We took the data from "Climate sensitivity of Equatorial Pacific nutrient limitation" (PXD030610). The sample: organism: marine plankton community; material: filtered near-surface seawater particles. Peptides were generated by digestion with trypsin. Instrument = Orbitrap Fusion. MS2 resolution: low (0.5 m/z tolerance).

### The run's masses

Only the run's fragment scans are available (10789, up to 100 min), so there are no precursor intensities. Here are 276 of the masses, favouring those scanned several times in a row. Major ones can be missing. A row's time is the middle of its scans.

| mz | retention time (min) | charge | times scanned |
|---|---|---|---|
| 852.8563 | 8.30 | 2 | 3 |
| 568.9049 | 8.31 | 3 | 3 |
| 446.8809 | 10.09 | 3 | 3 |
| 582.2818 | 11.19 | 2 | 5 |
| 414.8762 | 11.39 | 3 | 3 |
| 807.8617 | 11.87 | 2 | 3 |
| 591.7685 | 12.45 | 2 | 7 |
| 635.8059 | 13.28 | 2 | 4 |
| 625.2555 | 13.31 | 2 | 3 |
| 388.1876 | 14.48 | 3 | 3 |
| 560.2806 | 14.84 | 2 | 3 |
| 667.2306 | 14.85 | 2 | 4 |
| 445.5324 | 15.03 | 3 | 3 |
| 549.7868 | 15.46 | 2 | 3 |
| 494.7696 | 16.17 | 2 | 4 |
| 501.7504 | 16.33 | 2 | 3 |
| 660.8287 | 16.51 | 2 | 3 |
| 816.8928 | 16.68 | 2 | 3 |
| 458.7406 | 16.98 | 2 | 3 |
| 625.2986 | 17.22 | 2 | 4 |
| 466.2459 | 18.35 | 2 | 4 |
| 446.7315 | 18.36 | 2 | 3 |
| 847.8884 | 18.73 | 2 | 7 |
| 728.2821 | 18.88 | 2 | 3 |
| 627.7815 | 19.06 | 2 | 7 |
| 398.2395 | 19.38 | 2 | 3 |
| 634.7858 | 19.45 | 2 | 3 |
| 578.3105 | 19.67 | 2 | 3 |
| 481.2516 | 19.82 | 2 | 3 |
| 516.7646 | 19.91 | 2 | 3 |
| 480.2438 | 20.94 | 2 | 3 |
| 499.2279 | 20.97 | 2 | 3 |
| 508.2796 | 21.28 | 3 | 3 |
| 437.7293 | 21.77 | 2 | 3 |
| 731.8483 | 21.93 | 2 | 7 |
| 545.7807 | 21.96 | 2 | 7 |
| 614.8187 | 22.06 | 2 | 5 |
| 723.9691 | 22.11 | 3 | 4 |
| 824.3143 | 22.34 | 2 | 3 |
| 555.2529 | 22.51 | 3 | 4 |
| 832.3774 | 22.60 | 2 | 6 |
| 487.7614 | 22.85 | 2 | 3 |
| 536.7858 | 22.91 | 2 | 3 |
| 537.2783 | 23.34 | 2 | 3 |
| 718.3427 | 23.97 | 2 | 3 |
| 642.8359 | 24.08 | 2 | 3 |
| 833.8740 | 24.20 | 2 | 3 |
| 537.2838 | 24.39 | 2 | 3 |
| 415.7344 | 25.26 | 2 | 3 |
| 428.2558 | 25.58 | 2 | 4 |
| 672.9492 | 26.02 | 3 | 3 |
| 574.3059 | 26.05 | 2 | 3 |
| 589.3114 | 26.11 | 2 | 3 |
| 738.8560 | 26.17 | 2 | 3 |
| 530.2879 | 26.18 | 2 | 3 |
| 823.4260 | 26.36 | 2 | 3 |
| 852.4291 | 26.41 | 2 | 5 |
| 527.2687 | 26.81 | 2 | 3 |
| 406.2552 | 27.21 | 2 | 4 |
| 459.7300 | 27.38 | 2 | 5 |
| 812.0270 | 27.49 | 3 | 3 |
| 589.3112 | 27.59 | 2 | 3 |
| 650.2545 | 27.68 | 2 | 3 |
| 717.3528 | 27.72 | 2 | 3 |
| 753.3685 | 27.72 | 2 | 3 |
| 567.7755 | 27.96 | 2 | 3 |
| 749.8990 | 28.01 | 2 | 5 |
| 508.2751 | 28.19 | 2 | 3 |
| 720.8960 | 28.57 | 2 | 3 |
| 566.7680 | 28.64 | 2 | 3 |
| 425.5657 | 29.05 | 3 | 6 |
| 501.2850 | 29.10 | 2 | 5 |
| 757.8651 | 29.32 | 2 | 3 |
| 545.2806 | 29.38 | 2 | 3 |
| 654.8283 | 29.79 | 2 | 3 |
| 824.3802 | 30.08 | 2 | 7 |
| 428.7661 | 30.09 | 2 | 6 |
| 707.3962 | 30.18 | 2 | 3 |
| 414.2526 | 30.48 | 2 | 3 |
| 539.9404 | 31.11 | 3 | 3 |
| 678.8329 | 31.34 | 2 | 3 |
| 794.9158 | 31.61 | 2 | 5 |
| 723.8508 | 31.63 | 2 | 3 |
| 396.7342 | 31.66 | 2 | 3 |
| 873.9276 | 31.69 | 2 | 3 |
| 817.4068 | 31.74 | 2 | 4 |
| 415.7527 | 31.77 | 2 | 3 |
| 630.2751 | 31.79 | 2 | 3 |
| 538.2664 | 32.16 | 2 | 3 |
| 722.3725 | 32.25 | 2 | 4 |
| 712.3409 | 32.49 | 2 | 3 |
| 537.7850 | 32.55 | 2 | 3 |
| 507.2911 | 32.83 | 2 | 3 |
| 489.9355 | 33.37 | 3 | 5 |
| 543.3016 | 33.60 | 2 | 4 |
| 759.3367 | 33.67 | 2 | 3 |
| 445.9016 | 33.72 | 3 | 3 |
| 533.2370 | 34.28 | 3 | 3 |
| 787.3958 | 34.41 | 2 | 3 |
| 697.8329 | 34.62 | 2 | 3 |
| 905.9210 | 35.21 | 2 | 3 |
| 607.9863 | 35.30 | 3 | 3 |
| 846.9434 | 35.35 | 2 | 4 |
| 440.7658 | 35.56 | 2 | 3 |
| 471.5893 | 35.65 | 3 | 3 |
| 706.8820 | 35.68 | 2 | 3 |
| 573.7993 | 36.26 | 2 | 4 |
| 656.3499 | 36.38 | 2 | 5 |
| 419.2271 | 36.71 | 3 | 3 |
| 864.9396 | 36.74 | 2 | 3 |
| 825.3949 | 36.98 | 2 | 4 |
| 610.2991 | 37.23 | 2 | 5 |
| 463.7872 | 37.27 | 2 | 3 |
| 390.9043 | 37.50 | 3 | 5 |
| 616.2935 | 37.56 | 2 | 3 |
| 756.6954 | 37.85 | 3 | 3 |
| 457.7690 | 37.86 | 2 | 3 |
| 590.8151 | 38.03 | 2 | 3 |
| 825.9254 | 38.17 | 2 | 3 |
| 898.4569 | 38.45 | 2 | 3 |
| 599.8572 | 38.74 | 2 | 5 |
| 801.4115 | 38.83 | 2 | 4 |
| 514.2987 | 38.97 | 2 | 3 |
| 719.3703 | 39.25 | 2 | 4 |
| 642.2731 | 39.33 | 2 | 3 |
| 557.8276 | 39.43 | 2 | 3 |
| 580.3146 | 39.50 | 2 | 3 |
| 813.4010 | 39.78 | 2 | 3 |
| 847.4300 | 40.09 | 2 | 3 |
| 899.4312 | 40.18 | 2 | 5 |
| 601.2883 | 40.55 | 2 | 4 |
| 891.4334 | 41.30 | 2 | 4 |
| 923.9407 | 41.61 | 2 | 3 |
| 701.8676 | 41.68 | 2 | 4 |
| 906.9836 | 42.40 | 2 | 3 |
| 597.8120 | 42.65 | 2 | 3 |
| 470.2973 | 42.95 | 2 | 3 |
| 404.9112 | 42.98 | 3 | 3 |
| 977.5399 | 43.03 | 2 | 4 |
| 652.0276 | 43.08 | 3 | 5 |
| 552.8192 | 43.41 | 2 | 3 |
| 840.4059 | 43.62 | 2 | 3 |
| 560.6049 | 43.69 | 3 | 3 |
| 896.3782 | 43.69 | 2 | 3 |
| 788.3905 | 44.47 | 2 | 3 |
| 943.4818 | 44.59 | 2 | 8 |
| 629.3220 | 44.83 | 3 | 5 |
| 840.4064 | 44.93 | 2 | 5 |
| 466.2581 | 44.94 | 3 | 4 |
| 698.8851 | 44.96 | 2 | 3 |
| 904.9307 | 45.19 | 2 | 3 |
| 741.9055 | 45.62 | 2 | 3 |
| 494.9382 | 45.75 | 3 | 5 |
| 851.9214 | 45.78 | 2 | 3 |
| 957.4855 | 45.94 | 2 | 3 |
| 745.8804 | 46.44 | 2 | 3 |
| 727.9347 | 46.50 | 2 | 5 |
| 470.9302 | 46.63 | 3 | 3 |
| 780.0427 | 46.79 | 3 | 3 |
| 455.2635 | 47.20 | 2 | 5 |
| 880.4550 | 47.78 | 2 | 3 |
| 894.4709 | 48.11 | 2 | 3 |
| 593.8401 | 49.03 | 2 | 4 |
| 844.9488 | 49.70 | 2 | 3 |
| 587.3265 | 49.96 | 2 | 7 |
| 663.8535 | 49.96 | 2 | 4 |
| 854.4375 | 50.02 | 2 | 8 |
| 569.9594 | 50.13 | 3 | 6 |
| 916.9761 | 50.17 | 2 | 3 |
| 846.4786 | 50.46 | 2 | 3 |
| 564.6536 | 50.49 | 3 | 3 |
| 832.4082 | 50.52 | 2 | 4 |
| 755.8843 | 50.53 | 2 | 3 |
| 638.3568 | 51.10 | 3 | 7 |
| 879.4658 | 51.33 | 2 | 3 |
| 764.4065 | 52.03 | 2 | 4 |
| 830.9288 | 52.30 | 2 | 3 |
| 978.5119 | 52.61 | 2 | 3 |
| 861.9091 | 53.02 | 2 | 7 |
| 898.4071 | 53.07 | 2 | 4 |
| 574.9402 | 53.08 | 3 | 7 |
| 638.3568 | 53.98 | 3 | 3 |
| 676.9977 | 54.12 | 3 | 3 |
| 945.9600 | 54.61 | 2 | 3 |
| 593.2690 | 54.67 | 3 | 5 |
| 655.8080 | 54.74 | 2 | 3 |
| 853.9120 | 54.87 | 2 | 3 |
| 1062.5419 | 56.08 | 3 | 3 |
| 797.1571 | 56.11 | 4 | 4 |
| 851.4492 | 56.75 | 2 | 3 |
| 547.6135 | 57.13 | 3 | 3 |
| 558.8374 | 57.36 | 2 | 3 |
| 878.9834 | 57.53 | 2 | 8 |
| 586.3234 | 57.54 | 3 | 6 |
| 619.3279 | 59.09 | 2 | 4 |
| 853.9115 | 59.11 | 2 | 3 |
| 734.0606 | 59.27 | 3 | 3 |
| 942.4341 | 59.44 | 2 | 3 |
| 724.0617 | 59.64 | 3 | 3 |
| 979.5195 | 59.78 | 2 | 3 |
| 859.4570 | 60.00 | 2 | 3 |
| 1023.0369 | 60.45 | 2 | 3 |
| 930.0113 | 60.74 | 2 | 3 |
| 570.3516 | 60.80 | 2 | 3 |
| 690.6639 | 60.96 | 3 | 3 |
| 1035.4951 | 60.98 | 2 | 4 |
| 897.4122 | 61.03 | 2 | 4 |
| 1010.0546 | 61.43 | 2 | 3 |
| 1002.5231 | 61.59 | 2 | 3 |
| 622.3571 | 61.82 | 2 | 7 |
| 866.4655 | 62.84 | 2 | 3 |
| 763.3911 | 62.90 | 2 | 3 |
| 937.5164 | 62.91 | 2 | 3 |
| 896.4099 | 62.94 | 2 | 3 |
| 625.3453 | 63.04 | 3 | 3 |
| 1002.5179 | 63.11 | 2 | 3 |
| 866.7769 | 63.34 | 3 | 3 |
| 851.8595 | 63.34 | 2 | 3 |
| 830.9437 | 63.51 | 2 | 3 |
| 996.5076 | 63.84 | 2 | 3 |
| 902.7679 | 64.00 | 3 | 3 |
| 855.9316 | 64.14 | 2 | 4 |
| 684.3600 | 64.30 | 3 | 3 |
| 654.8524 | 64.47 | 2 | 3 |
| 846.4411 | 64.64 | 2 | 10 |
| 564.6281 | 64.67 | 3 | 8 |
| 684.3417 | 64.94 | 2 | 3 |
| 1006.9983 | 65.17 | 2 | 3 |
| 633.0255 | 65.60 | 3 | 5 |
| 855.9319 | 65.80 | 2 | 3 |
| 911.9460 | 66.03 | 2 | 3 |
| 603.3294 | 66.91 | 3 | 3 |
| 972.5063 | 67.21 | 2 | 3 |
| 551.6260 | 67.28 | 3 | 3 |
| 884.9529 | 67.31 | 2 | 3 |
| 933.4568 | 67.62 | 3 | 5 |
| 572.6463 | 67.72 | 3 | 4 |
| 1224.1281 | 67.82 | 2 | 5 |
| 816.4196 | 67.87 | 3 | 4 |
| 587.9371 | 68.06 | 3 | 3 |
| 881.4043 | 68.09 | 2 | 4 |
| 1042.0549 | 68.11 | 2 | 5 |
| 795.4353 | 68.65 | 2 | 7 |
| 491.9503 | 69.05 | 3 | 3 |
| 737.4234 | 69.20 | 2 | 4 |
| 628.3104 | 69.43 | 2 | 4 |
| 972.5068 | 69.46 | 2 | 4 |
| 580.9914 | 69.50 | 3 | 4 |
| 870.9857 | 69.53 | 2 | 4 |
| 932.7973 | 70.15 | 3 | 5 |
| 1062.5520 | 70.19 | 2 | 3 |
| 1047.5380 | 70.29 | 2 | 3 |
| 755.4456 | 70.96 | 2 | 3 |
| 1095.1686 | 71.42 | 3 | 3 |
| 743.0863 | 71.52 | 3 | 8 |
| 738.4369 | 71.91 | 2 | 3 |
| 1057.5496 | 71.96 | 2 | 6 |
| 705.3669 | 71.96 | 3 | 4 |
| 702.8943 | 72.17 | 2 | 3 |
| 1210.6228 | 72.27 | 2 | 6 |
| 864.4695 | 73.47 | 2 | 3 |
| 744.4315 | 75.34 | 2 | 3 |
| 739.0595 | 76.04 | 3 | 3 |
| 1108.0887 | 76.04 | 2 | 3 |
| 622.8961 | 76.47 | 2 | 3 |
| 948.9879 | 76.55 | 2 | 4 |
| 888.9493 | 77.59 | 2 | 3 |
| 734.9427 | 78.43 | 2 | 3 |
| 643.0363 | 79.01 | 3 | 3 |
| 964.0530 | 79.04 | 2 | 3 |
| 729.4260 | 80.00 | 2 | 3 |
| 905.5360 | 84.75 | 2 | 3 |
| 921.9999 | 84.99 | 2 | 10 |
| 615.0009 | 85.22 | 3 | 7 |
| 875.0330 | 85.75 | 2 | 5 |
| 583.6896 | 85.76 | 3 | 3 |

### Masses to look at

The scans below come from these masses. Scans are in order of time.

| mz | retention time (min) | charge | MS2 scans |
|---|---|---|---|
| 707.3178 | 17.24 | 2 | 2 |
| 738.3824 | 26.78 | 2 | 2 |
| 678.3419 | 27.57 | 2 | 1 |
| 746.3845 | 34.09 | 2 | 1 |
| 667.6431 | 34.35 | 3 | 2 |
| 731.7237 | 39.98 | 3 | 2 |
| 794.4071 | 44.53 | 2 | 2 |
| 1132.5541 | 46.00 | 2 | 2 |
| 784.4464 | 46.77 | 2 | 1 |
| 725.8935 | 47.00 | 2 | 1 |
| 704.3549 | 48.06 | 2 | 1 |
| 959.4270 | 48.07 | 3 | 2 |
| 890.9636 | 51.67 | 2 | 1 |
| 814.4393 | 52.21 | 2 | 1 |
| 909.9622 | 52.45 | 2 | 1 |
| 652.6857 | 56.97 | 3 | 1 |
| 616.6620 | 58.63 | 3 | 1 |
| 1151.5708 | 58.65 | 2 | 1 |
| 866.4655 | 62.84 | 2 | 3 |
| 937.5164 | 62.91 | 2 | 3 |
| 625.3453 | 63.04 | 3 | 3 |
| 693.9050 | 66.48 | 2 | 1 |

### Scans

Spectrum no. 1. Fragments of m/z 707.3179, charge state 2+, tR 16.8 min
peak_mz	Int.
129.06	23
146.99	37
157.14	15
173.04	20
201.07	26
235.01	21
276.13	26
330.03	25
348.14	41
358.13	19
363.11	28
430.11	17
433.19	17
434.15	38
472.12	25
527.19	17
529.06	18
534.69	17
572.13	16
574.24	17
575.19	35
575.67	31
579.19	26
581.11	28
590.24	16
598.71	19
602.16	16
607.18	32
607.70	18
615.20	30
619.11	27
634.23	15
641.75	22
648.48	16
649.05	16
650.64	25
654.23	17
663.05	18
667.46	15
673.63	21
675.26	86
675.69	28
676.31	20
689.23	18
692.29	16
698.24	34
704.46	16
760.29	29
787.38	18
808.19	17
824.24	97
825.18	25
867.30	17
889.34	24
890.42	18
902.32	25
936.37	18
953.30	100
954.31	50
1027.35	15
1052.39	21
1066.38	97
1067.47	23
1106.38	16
Potential peptides:
1. LSM(+15.99)LEDQM(+15.99)ASEK (confidence 0.99)
Labelled peaks: 146.99 y1 | 276.13 y2 | 363.11 y3 | 434.15 y4 | 581.11 y5 | 824.24 y7 | 953.30 y8 | 1066.38 y9 | 607.18 y10++ | 201.07 b2 | 348.14 b3 | 590.24 b5 | 129.06 y1-H2O | 330.03 b3-H2O | 572.13 b5-H2O | 173.04 a2 | 433.19 a4 | 698.24 p-H2O++ | 825.18 y7 isotope | 954.31 y8 isotope | 1067.47 y9 isotope

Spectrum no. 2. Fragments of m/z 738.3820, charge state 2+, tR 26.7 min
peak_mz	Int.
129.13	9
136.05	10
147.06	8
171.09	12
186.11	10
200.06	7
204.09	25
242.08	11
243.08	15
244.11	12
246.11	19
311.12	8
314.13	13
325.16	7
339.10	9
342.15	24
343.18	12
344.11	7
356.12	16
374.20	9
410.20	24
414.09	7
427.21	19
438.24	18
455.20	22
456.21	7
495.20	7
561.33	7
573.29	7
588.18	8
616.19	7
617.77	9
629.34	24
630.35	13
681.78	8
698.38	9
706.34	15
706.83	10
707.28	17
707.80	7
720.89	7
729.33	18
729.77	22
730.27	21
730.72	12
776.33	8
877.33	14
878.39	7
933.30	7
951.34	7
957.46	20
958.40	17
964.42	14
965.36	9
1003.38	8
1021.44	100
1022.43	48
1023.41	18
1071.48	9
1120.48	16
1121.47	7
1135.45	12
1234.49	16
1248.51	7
Potential peptides:
1. IGANVGSTM(+15.99)GPTGLGK (confidence 0.99)
Labelled peaks: 147.06 y1 | 204.09 y2 | 374.20 y4 | 629.34 y7 | 776.33 y8 | 877.33 y9 | 964.42 y10 | 1021.44 y11 | 1120.48 y12 | 1234.49 y13 | 617.77 y13++ | 681.78 y15++ | 171.09 b2 | 242.08 b3 | 356.12 b4 | 455.20 b5 | 129.13 y1-H2O | 186.11 y2-H2O | 1003.38 y11-H2O | 339.10 b4-NH3 | 438.24 b5-NH3 | 495.20 b6-NH3 | 427.21 a5 | 729.33 p-H2O++ | 456.21 b5 isotope | 630.35 y7 isotope | 878.39 y9 isotope | 965.36 y10 isotope | 1022.43 y11 isotope | 1121.47 y12 isotope

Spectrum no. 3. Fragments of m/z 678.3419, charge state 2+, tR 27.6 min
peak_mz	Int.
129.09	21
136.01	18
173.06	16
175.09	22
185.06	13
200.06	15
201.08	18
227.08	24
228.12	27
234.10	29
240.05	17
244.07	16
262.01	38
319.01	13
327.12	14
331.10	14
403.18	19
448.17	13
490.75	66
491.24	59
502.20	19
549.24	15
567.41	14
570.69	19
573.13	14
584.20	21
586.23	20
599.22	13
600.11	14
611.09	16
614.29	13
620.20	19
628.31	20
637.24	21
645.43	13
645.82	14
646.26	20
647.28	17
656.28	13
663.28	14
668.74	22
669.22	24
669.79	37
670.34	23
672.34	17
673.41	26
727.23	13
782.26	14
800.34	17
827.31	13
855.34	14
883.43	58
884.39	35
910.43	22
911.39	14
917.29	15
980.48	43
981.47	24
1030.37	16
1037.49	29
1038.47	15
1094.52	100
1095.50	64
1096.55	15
Potential peptides:
1. TC(+57.02)GGPPNGIVVER (confidence 0.99)
Labelled peaks: 175.09 y1 | 403.18 y3 | 502.20 y4 | 672.34 y6 | 883.43 y8 | 980.48 y9 | 490.75 y9++ | 1037.49 y10 | 1094.52 y11 | 262.01 b2 | 319.01 b3 | 244.07 b2-H2O | 234.10 a2 | 669.22 p-H2O++ | 884.39 y8 isotope | 981.47 y9 isotope | 1038.47 y10 isotope | 1095.50 y11 isotope

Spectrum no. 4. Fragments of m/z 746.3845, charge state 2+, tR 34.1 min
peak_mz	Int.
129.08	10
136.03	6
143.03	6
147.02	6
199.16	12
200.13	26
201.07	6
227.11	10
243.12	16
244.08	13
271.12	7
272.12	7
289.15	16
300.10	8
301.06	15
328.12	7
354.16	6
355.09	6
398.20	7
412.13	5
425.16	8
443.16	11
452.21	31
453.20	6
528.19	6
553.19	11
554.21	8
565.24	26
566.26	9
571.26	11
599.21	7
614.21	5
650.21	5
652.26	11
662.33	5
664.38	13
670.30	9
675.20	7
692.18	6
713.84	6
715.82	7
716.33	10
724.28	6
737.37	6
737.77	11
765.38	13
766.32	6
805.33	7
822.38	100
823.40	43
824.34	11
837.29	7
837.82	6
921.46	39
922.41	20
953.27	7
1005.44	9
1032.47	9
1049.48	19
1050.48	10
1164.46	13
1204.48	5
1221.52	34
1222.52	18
Potential peptides:
1. AAGAGDQVGTVLYNR (confidence 0.99)
Labelled peaks: 289.15 y2 | 452.21 y3 | 565.24 y4 | 664.38 y5 | 765.38 y6 | 822.38 y7 | 921.46 y8 | 1049.48 y9 | 1164.46 y10 | 1221.52 y11 | 143.03 b2 | 200.13 b3 | 328.12 b5 | 443.16 b6 | 571.26 b7 | 670.30 b8 | 272.12 y2-NH3 | 805.33 y7-NH3 | 1032.47 y9-NH3 | 1204.48 y11-NH3 | 425.16 b6-H2O | 553.19 b7-H2O | 652.26 b8-H2O | 243.12 a4 | 300.10 a5 | 737.37 p-H2O++ | 136.03 immonium Y | 453.20 y3 isotope | 566.26 y4 isotope | 766.32 y6 isotope | 823.40 y7 isotope | 922.41 y8 isotope | 1050.48 y9 isotope | 1222.52 y11 isotope

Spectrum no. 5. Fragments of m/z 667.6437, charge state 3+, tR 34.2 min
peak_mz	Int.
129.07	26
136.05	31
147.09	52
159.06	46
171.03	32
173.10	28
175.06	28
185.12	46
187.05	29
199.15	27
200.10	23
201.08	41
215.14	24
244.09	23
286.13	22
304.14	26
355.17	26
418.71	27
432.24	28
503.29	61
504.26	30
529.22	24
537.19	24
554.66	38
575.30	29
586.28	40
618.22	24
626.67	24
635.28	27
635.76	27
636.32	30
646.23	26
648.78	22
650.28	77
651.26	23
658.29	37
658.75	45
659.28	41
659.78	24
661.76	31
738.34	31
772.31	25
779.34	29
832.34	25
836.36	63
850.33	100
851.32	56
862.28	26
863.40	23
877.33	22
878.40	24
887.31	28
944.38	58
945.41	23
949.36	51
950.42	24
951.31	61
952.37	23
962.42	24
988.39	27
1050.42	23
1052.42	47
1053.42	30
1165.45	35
Potential peptides:
1. IGEVHDGAAVTDWM(+15.99)AQER (confidence 0.99)
Labelled peaks: 175.06 y1 | 304.14 y2 | 432.24 y3 | 503.29 y4 | 650.28 y5 | 836.36 y6 | 418.71 y6++ | 951.31 y7 | 1052.42 y8 | 944.38 y17++ | 171.03 b2 | 779.34 b8 | 850.33 b9 | 949.36 b10 | 1050.42 b11 | 1165.45 b12 | 286.13 y2-H2O | 832.34 b9-H2O | 661.76 p-H2O+++ | 159.06 immonium W | 950.42 b10 isotope | 952.37 y7 isotope | 1053.42 y8 isotope

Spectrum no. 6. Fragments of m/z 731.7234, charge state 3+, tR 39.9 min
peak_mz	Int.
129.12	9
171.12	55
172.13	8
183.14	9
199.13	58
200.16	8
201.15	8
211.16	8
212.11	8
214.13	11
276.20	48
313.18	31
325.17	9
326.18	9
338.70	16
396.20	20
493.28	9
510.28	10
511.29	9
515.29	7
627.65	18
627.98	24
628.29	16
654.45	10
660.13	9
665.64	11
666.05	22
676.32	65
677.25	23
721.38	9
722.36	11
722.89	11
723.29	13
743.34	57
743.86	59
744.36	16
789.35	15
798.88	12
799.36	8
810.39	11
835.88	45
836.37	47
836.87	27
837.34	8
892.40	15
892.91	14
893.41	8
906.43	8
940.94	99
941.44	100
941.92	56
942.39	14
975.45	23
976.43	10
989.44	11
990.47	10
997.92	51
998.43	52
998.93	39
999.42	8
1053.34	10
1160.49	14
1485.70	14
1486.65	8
Potential peptides:
1. VVNPLGQPIDGKGEIPTSDTR (confidence 0.99)
Labelled peaks: 276.20 y2 | 676.32 y6 | 338.70 y6++ | 789.35 y7 | 975.45 y9 | 1160.49 y11 | 1485.70 y14 | 743.86 y14++ | 836.37 y16++ | 892.40 y17++ | 941.44 y18++ | 627.98 y18+++ | 998.43 y19++ | 666.05 y19+++ | 199.13 b2 | 313.18 b3 | 171.12 a2 | 677.25 y6 isotope | 976.43 y9 isotope | 1486.65 y14 isotope

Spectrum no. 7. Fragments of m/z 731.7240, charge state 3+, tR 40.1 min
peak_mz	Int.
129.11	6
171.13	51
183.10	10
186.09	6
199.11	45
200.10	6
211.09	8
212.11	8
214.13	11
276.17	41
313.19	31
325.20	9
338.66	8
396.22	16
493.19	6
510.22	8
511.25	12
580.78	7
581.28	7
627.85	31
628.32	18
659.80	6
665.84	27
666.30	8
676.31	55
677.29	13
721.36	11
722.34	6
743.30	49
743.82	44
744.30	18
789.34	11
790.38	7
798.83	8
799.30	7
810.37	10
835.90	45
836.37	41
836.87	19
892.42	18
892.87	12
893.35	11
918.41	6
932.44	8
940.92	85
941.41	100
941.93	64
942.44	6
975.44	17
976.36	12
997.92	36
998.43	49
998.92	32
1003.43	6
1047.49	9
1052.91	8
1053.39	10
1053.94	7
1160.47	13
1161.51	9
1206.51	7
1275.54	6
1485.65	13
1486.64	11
The same precursor as scan 6 and at about the same time. Recurring here: that scan's y11, y14, y16++, y17++, y18++, y18+++, y19++ and y19+++.
Potential peptides:
1. VVNPLGQPIDGKGEIPTSDTR (confidence 0.99)
Labelled peaks: 276.17 y2 | 676.31 y6 | 338.66 y6++ | 789.34 y7 | 918.41 y8 | 975.44 y9 | 1160.47 y11 | 581.28 y11++ | 1485.65 y14 | 743.30 y14++ | 835.90 y16++ | 892.42 y17++ | 941.41 y18++ | 627.85 y18+++ | 998.43 y19++ | 665.84 y19+++ | 1047.49 y20++ | 199.11 b2 | 313.19 b3 | 171.13 a2 | 677.29 y6 isotope | 790.38 y7 isotope | 976.36 y9 isotope | 1161.51 y11 isotope | 1486.64 y14 isotope

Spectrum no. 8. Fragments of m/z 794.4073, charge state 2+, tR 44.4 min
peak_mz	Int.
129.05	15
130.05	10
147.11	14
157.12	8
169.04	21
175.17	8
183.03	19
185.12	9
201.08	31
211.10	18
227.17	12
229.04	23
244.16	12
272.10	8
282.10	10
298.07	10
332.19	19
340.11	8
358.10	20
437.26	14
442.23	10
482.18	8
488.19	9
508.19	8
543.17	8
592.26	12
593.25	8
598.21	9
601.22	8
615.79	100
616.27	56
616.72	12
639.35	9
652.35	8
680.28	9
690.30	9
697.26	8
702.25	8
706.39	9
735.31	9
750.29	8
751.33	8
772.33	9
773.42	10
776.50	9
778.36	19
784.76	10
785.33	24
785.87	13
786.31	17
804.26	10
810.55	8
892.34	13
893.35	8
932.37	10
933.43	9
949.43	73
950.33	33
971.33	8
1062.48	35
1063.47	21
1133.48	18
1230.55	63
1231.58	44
Potential peptides:
1. EVEPALGNGEFLGQK (confidence 0.99)
Labelled peaks: 147.11 y1 | 332.19 y3 | 592.26 y5 | 778.36 y7 | 892.34 y8 | 949.43 y9 | 1062.48 y10 | 1133.48 y11 | 1230.55 y12 | 615.79 y12++ | 680.28 y13++ | 229.04 b2 | 358.10 b3 | 639.35 b6 | 129.05 y1-H2O | 932.37 y9-NH3 | 211.10 b2-H2O | 340.11 b3-H2O | 508.19 b5-H2O | 201.08 a2 | 785.33 p-H2O++ | 893.35 y8 isotope | 950.33 y9 isotope | 1063.47 y10 isotope | 1231.58 y12 isotope

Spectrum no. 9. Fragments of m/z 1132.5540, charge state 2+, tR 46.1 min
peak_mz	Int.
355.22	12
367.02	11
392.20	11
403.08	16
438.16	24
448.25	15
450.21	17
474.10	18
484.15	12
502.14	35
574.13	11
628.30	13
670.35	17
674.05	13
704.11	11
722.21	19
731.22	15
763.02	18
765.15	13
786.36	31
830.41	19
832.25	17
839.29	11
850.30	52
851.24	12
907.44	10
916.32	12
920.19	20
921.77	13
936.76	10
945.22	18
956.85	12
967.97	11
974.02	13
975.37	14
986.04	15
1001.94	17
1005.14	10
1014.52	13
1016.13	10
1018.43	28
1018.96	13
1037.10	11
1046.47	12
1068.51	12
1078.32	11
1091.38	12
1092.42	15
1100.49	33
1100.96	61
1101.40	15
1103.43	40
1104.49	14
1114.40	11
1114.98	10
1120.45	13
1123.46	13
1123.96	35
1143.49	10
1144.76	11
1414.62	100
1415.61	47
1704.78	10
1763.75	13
Potential peptides:
1. M(+15.99)PSAVGYQPTLGTDVGELQER (confidence 0.99)
Labelled peaks: 731.22 y6 | 830.41 y7 | 1046.47 y9 | 1103.43 y10 | 1414.62 y13 | 403.08 b4 | 502.14 b5 | 722.21 b7 | 850.30 b8 | 484.15 b5-H2O | 832.25 b8-H2O | 1143.49 b11-H2O | 474.10 a5 | 1123.46 p-H2O++ | 851.24 b8 isotope | 1104.49 y10 isotope | 1415.61 y13 isotope

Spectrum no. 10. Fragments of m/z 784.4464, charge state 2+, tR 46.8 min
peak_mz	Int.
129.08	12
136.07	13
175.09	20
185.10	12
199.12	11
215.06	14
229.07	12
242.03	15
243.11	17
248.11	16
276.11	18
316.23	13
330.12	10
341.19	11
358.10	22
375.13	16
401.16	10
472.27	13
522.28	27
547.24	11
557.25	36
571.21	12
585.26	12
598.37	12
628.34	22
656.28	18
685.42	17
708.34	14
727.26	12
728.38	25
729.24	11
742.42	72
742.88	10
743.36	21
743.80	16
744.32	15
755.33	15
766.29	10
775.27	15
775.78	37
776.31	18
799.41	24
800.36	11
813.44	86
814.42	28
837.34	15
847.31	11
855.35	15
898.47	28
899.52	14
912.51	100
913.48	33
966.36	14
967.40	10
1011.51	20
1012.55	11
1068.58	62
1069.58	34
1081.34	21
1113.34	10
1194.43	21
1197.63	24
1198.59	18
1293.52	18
Potential peptides:
1. AAVEEGVVAGGGVALVR(+14.02) (confidence 0.50)
2. anything else (confidence 0.50)
Labelled peaks: 401.16 y3 | 472.27 y4 | 571.21 y5 | 628.34 y6 | 685.42 y7 | 742.42 y8 | 813.44 y9 | 912.51 y10 | 1011.51 y11 | 1068.58 y12 | 1197.63 y13 | 242.03 b3 | 557.25 b6 | 656.28 b7 | 755.33 b8 | 775.78 p-H2O++ | 814.42 y9 isotope | 913.48 y10 isotope | 1012.55 y11 isotope | 1069.58 y12 isotope | 1198.59 y13 isotope

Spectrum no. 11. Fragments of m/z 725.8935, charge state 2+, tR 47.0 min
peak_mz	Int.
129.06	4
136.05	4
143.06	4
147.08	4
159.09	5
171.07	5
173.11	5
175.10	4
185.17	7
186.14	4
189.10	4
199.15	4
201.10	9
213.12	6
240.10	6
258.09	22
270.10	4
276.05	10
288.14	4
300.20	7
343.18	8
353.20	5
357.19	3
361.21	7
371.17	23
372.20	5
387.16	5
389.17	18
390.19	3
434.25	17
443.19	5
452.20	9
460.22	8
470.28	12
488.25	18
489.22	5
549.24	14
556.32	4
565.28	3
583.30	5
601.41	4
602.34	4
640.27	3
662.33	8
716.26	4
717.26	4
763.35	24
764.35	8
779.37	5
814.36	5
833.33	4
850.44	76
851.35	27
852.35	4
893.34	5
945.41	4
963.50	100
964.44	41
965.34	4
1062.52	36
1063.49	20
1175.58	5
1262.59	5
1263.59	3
Potential peptides:
1. TSSLVISTLDSTAR (confidence 0.99)
Labelled peaks: 175.10 y1 | 434.25 y4 | 549.24 y5 | 662.33 y6 | 763.35 y7 | 850.44 y8 | 963.50 y9 | 1062.52 y10 | 1175.58 y11 | 1262.59 y12 | 189.10 b2 | 276.05 b3 | 389.17 b4 | 488.25 b5 | 601.41 b6 | 833.33 y8-NH3 | 945.41 y9-H2O | 171.07 b2-H2O | 258.09 b3-H2O | 371.17 b4-H2O | 470.28 b5-H2O | 583.30 b6-H2O | 361.21 a4 | 460.22 a5 | 390.19 b4 isotope | 489.22 b5 isotope | 764.35 y7 isotope | 851.35 y8 isotope | 964.44 y9 isotope | 1063.49 y10 isotope | 1263.59 y12 isotope

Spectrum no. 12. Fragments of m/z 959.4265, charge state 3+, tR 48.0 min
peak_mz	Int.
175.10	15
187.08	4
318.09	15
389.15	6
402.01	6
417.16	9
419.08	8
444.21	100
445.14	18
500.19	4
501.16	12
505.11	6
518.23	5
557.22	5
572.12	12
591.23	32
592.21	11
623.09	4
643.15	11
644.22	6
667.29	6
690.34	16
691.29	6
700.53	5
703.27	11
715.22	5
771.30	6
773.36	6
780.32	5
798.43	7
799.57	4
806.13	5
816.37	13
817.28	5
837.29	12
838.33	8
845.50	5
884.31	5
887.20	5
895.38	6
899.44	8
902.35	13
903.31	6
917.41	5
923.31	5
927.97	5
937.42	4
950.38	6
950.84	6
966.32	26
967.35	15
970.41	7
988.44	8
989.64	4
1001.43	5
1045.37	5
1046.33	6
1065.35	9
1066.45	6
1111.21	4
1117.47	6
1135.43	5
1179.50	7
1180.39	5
Potential peptides:
1. TTDVTGQITAFTSDDGSNVEM(+15.99)VM(+15.99)PGDR (confidence 0.99)
Labelled peaks: 175.10 y1 | 444.21 y4 | 591.23 y5 | 690.34 y6 | 837.29 y7 | 419.08 y7++ | 966.32 y8 | 1065.35 y9 | 1179.50 y10 | 318.09 b3 | 417.16 b4 | 518.23 b5 | 703.27 b7 | 816.37 b8 | 917.41 b9 | 988.44 b10 | 1135.43 b11 | 500.19 b5-H2O | 501.16 b5-NH3 | 557.22 b6-H2O | 798.43 b8-H2O | 899.44 b9-H2O | 970.41 b10-H2O | 1117.47 b11-H2O | 389.15 a4 | 445.14 y4 isotope | 592.21 y5 isotope | 691.29 y6 isotope | 799.57 b8-H2O isotope | 817.28 b8 isotope | 838.33 y7 isotope | 967.35 y8 isotope | 989.64 b10 isotope | 1066.45 y9 isotope | 1180.39 y10 isotope

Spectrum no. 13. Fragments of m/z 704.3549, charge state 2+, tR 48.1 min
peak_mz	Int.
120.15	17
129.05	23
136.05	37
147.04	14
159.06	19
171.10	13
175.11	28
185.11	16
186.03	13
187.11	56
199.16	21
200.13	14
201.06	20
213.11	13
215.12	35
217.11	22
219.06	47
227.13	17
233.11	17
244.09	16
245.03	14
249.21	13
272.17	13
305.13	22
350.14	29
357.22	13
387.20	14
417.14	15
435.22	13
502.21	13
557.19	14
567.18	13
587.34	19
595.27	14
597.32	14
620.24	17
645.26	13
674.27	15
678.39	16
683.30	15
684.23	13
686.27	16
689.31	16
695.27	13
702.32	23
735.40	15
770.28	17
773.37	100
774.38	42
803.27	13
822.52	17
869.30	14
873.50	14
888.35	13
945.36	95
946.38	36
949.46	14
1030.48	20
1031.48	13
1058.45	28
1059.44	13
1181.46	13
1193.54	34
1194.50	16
Potential peptides: no confident match

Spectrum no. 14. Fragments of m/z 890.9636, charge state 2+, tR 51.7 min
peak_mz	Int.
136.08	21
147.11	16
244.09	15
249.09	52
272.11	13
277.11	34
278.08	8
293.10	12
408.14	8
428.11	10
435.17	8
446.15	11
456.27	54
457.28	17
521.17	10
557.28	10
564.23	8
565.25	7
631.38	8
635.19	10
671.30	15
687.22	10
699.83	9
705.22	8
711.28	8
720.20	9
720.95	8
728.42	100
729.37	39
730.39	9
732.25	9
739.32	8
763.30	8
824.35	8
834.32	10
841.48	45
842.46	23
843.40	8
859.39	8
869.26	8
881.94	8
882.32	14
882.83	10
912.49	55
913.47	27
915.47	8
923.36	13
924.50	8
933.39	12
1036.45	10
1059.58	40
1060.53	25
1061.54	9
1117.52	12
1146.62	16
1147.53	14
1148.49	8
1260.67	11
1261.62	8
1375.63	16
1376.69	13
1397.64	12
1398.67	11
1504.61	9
Potential peptides:
1. IYEDNSFAIGNTPLVK (confidence 0.99)
Labelled peaks: 147.11 y1 | 456.27 y4 | 557.28 y5 | 671.30 y6 | 728.42 y7 | 841.48 y8 | 912.49 y9 | 1059.58 y10 | 1146.62 y11 | 1260.67 y12 | 1375.63 y13 | 1504.61 y14 | 834.32 y15++ | 277.11 b2 | 521.17 b4 | 635.19 b5 | 869.26 b7 | 711.28 y7-NH3 | 705.22 b6-NH3 | 923.36 b8-NH3 | 1036.45 b9-NH3 | 249.09 a2 | 881.94 p-H2O++ | 136.08 immonium Y | 457.28 y4 isotope | 729.37 y7 isotope | 842.46 y8 isotope | 913.47 y9 isotope | 924.50 b8-NH3 isotope | 1060.53 y10 isotope | 1147.53 y11 isotope | 1261.62 y12 isotope | 1376.69 y13 isotope

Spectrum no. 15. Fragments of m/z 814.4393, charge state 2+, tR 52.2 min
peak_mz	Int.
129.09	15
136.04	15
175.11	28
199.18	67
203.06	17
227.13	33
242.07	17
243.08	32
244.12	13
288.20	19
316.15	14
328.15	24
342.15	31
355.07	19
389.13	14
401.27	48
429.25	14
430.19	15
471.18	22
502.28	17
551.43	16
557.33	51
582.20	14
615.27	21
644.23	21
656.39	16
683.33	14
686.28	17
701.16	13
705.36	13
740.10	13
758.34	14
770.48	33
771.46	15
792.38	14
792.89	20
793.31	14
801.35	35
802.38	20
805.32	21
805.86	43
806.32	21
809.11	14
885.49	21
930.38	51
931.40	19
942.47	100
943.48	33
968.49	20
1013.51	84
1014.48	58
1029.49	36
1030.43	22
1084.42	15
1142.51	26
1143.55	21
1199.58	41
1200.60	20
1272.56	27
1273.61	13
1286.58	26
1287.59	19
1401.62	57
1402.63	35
Potential peptides: not identified

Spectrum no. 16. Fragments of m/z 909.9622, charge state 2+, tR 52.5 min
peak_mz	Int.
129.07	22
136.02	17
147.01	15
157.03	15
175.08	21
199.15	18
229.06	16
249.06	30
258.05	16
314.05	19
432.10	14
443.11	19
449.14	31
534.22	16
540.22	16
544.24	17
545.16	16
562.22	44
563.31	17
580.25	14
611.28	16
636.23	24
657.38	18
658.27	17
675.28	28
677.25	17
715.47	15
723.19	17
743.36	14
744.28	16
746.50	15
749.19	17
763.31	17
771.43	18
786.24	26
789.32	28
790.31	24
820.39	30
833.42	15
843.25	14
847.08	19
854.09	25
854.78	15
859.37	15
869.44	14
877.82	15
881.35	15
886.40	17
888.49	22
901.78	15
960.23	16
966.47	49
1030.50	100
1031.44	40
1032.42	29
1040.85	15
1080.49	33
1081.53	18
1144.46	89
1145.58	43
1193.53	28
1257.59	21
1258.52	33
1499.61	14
Potential peptides:
1. M(+15.99)TAELINPIAIEQGM(+15.99)R (confidence 0.99)
Labelled peaks: 175.08 y1 | 636.23 y5 | 749.19 y6 | 820.39 y7 | 1030.50 y9 | 1144.46 y10 | 1257.59 y11 | 1499.61 y13 | 249.06 b2 | 449.14 b4 | 562.22 b5 | 675.28 b6 | 789.32 b7 | 886.40 b8 | 157.03 y1-H2O | 544.24 b5-H2O | 657.38 b6-H2O | 771.43 b7-H2O | 869.44 b8-NH3 | 534.22 a5 | 563.31 b5 isotope | 1031.44 y9 isotope | 1145.58 y10 isotope

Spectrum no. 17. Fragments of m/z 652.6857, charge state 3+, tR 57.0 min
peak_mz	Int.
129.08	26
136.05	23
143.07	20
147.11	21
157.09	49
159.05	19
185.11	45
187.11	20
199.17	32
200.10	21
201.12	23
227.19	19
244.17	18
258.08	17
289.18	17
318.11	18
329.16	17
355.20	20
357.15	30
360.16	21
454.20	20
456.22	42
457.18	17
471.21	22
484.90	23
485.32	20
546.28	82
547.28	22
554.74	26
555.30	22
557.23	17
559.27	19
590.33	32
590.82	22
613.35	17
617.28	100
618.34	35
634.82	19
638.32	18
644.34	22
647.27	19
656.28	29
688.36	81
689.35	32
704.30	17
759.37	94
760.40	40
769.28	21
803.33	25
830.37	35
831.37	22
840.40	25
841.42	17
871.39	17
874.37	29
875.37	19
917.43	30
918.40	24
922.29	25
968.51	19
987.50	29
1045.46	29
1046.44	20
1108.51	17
Potential peptides:
1. ALGDVTVLAAGASAAAAGEAAAK (confidence 0.99)
Labelled peaks: 147.11 y1 | 289.18 y3 | 360.16 y4 | 546.28 y6 | 617.28 y7 | 688.36 y8 | 759.37 y9 | 830.37 y10 | 917.43 y11 | 1045.46 y13 | 559.27 y14++ | 185.11 b2 | 357.15 b4 | 456.22 b5 | 557.23 b6 | 656.28 b7 | 840.40 b9 | 968.51 b11 | 484.90 b11++ | 634.82 b15++ | 129.08 y1-H2O | 201.12 y2-NH3 | 471.21 y5-H2O | 638.32 b7-H2O | 554.74 b13-H2O++ | 590.33 b14-H2O++ | 157.09 a2 | 457.18 b5 isotope | 547.28 y6 isotope | 618.34 y7 isotope | 689.35 y8 isotope | 760.40 y9 isotope | 831.37 y10 isotope | 841.42 b9 isotope | 1046.44 y13 isotope

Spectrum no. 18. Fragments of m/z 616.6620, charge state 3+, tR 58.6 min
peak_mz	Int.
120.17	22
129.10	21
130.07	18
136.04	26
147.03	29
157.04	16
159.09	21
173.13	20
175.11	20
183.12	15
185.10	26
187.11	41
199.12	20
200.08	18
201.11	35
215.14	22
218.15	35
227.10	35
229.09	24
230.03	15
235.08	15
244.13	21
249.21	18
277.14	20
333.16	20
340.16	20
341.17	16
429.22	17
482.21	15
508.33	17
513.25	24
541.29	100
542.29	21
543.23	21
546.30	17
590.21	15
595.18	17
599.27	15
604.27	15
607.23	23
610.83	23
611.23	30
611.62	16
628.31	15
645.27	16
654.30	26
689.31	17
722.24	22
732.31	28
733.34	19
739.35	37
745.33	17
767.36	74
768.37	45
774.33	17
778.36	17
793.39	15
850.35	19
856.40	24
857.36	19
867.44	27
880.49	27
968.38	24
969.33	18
Potential peptides: no peptide assigned

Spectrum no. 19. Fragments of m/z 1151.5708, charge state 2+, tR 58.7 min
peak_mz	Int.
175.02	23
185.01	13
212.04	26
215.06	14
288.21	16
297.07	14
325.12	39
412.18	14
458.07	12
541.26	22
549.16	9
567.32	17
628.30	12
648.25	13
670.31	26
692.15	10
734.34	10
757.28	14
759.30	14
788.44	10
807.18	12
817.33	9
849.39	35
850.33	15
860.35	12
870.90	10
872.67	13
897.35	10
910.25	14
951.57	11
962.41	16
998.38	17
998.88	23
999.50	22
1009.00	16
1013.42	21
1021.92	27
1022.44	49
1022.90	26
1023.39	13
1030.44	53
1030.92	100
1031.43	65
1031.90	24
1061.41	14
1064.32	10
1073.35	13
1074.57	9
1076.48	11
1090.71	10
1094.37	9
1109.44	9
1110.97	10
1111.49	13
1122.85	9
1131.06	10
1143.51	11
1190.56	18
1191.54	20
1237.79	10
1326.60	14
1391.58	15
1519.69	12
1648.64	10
Potential peptides:
1. EIPNISEESLNNLDEM(+15.99)GIIR (confidence 0.99)
Labelled peaks: 175.02 y1 | 288.21 y2 | 734.34 y6 | 849.39 y7 | 962.41 y8 | 1076.48 y9 | 1190.56 y10 | 1519.69 y13 | 1648.64 y14 | 1030.92 y18++ | 567.32 b5 | 999.50 b9 | 215.06 a2 | 850.33 y7 isotope

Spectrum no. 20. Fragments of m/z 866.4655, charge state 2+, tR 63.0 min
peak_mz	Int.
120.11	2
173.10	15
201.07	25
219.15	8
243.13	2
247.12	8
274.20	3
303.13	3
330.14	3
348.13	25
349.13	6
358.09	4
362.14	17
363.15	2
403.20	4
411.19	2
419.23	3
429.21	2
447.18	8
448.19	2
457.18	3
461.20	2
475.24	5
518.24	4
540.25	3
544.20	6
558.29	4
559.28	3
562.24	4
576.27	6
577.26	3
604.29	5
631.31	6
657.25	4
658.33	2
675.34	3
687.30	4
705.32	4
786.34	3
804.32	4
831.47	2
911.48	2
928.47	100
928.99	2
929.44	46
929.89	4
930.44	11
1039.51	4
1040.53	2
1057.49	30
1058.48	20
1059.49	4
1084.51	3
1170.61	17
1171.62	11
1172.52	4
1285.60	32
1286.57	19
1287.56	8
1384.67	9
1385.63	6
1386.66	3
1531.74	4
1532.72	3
Potential peptides: none found

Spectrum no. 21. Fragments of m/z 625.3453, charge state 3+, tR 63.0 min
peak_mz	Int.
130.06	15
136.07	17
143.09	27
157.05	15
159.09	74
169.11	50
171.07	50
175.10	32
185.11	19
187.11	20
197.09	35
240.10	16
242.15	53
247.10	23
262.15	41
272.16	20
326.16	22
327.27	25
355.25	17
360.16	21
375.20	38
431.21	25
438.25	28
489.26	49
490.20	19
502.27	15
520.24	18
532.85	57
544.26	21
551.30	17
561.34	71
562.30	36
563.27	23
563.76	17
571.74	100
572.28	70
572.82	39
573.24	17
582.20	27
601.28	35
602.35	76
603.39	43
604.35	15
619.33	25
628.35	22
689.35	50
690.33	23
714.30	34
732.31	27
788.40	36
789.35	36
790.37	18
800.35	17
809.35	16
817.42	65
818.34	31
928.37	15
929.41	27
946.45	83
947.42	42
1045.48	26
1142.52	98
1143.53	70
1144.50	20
Potential peptides:
1. VAAIYTLPVEQQWISR (confidence 0.99)
Labelled peaks: 175.10 y1 | 262.15 y2 | 375.20 y3 | 561.34 y4 | 689.35 y5 | 817.42 y6 | 946.45 y7 | 1045.48 y8 | 1142.52 y9 | 571.74 y9++ | 628.35 y10++ | 171.07 b2 | 242.15 b3 | 355.25 b4 | 619.33 b6 | 732.31 b7 | 157.05 y1-H2O | 544.26 y4-NH3 | 800.35 y6-NH3 | 929.41 y7-NH3 | 601.28 b6-H2O | 520.24 b10-H2O++ | 143.09 a2 | 327.27 a4 | 928.37 y7-H2O or b9 | 136.07 immonium Y | 159.09 immonium W | 690.33 y5 isotope | 818.34 y6 isotope | 947.42 y7 isotope | 1143.53 y9 isotope

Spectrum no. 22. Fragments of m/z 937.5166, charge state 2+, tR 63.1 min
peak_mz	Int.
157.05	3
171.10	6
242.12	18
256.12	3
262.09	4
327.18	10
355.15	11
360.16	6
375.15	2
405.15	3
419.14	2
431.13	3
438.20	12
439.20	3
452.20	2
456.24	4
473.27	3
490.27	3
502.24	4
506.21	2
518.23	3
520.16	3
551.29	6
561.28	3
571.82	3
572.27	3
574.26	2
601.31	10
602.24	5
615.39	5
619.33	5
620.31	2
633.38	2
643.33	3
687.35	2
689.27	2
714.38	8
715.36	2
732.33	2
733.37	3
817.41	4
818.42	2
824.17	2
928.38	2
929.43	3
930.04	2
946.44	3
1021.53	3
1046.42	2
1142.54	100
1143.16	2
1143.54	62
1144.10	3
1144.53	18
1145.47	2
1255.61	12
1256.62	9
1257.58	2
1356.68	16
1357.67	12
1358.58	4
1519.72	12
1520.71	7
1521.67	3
The same neutral mass as scan 21, at another charge and at about the same time. Shared peaks include scan 21's y2, y3, y4, y5, y6, y7, y9 and y9++.
Potential peptides:
1. VAAIYTLPVEQQWISR (confidence 0.99)
Labelled peaks: 262.09 y2 | 375.15 y3 | 561.28 y4 | 689.27 y5 | 817.41 y6 | 946.44 y7 | 1142.54 y9 | 571.82 y9++ | 1255.61 y10 | 1356.68 y11 | 1519.72 y12 | 171.10 b2 | 242.12 b3 | 355.15 b4 | 518.23 b5 | 619.33 b6 | 732.33 b7 | 157.05 y1-H2O | 929.43 y7-NH3 | 601.31 b6-H2O | 714.38 b7-H2O | 327.18 a4 | 490.27 a5 | 620.31 b6 isotope | 818.42 y6 isotope | 1256.62 y10 isotope | 1357.67 y11 isotope | 1520.71 y12 isotope

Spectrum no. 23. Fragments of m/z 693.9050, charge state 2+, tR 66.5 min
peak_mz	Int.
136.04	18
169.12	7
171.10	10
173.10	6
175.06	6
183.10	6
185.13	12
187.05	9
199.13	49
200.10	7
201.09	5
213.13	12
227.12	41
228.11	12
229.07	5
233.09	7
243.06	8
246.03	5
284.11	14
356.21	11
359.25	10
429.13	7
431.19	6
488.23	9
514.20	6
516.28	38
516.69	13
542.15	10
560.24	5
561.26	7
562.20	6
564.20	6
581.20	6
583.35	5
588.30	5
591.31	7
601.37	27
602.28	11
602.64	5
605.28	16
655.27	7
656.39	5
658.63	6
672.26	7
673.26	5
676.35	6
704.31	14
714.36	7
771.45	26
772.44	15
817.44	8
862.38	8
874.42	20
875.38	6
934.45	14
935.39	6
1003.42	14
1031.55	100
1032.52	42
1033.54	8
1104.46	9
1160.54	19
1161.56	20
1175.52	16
Potential peptides:
1. LLEPYGILEIAR (confidence 0.99)
Labelled peaks: 175.06 y1 | 246.03 y2 | 359.25 y3 | 488.23 y4 | 601.37 y5 | 714.36 y6 | 771.45 y7 | 934.45 y8 | 1031.55 y9 | 516.28 y9++ | 1160.54 y10 | 227.12 b2 | 356.21 b3 | 583.35 y5-H2O | 655.27 b6-H2O | 199.13 a2 | 588.30 a5 | 136.04 immonium Y | 602.28 y5 isotope | 772.44 y7 isotope | 935.39 y8 isotope | 1032.52 y9 isotope

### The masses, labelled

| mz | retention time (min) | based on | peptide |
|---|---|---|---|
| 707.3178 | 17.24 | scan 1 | LSM(+15.99)LEDQM(+15.99)ASEK |
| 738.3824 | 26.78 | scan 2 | IGANVGSTM(+15.99)GPTGLGK |
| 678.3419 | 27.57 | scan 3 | TC(+57.02)GGPPNGIVVER |
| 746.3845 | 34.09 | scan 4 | AAGAGDQVGTVLYNR |
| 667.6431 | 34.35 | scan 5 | IGEVHDGAAVTDWM(+15.99)AQER |
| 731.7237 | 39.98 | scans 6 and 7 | VVNPLGQPIDGKGEIPTSDTR |
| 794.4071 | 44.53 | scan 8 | EVEPALGNGEFLGQK |
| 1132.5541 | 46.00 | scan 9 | M(+15.99)PSAVGYQPTLGTDVGELQER |
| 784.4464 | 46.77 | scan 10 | AAVEEGVVAGGGVALVR(+14.02) (only a guess) |
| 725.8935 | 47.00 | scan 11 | TSSLVISTLDSTAR |
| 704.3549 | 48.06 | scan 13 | unknown |
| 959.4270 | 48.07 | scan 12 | TTDVTGQITAFTSDDGSNVEM(+15.99)VM(+15.99)PGDR |
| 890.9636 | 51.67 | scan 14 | IYEDNSFAIGNTPLVK |
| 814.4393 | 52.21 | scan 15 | unknown |
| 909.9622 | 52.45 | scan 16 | M(+15.99)TAELINPIAIEQGM(+15.99)R |
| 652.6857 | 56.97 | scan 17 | ALGDVTVLAAGASAAAAGEAAAK |
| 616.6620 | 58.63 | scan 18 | unknown |
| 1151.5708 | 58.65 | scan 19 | EIPNISEESLNNLDEM(+15.99)GIIR |
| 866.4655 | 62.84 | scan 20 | unknown |
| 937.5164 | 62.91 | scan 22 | VAAIYTLPVEQQWISR |
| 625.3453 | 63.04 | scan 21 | VAAIYTLPVEQQWISR |
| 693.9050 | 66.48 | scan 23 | LLEPYGILEIAR |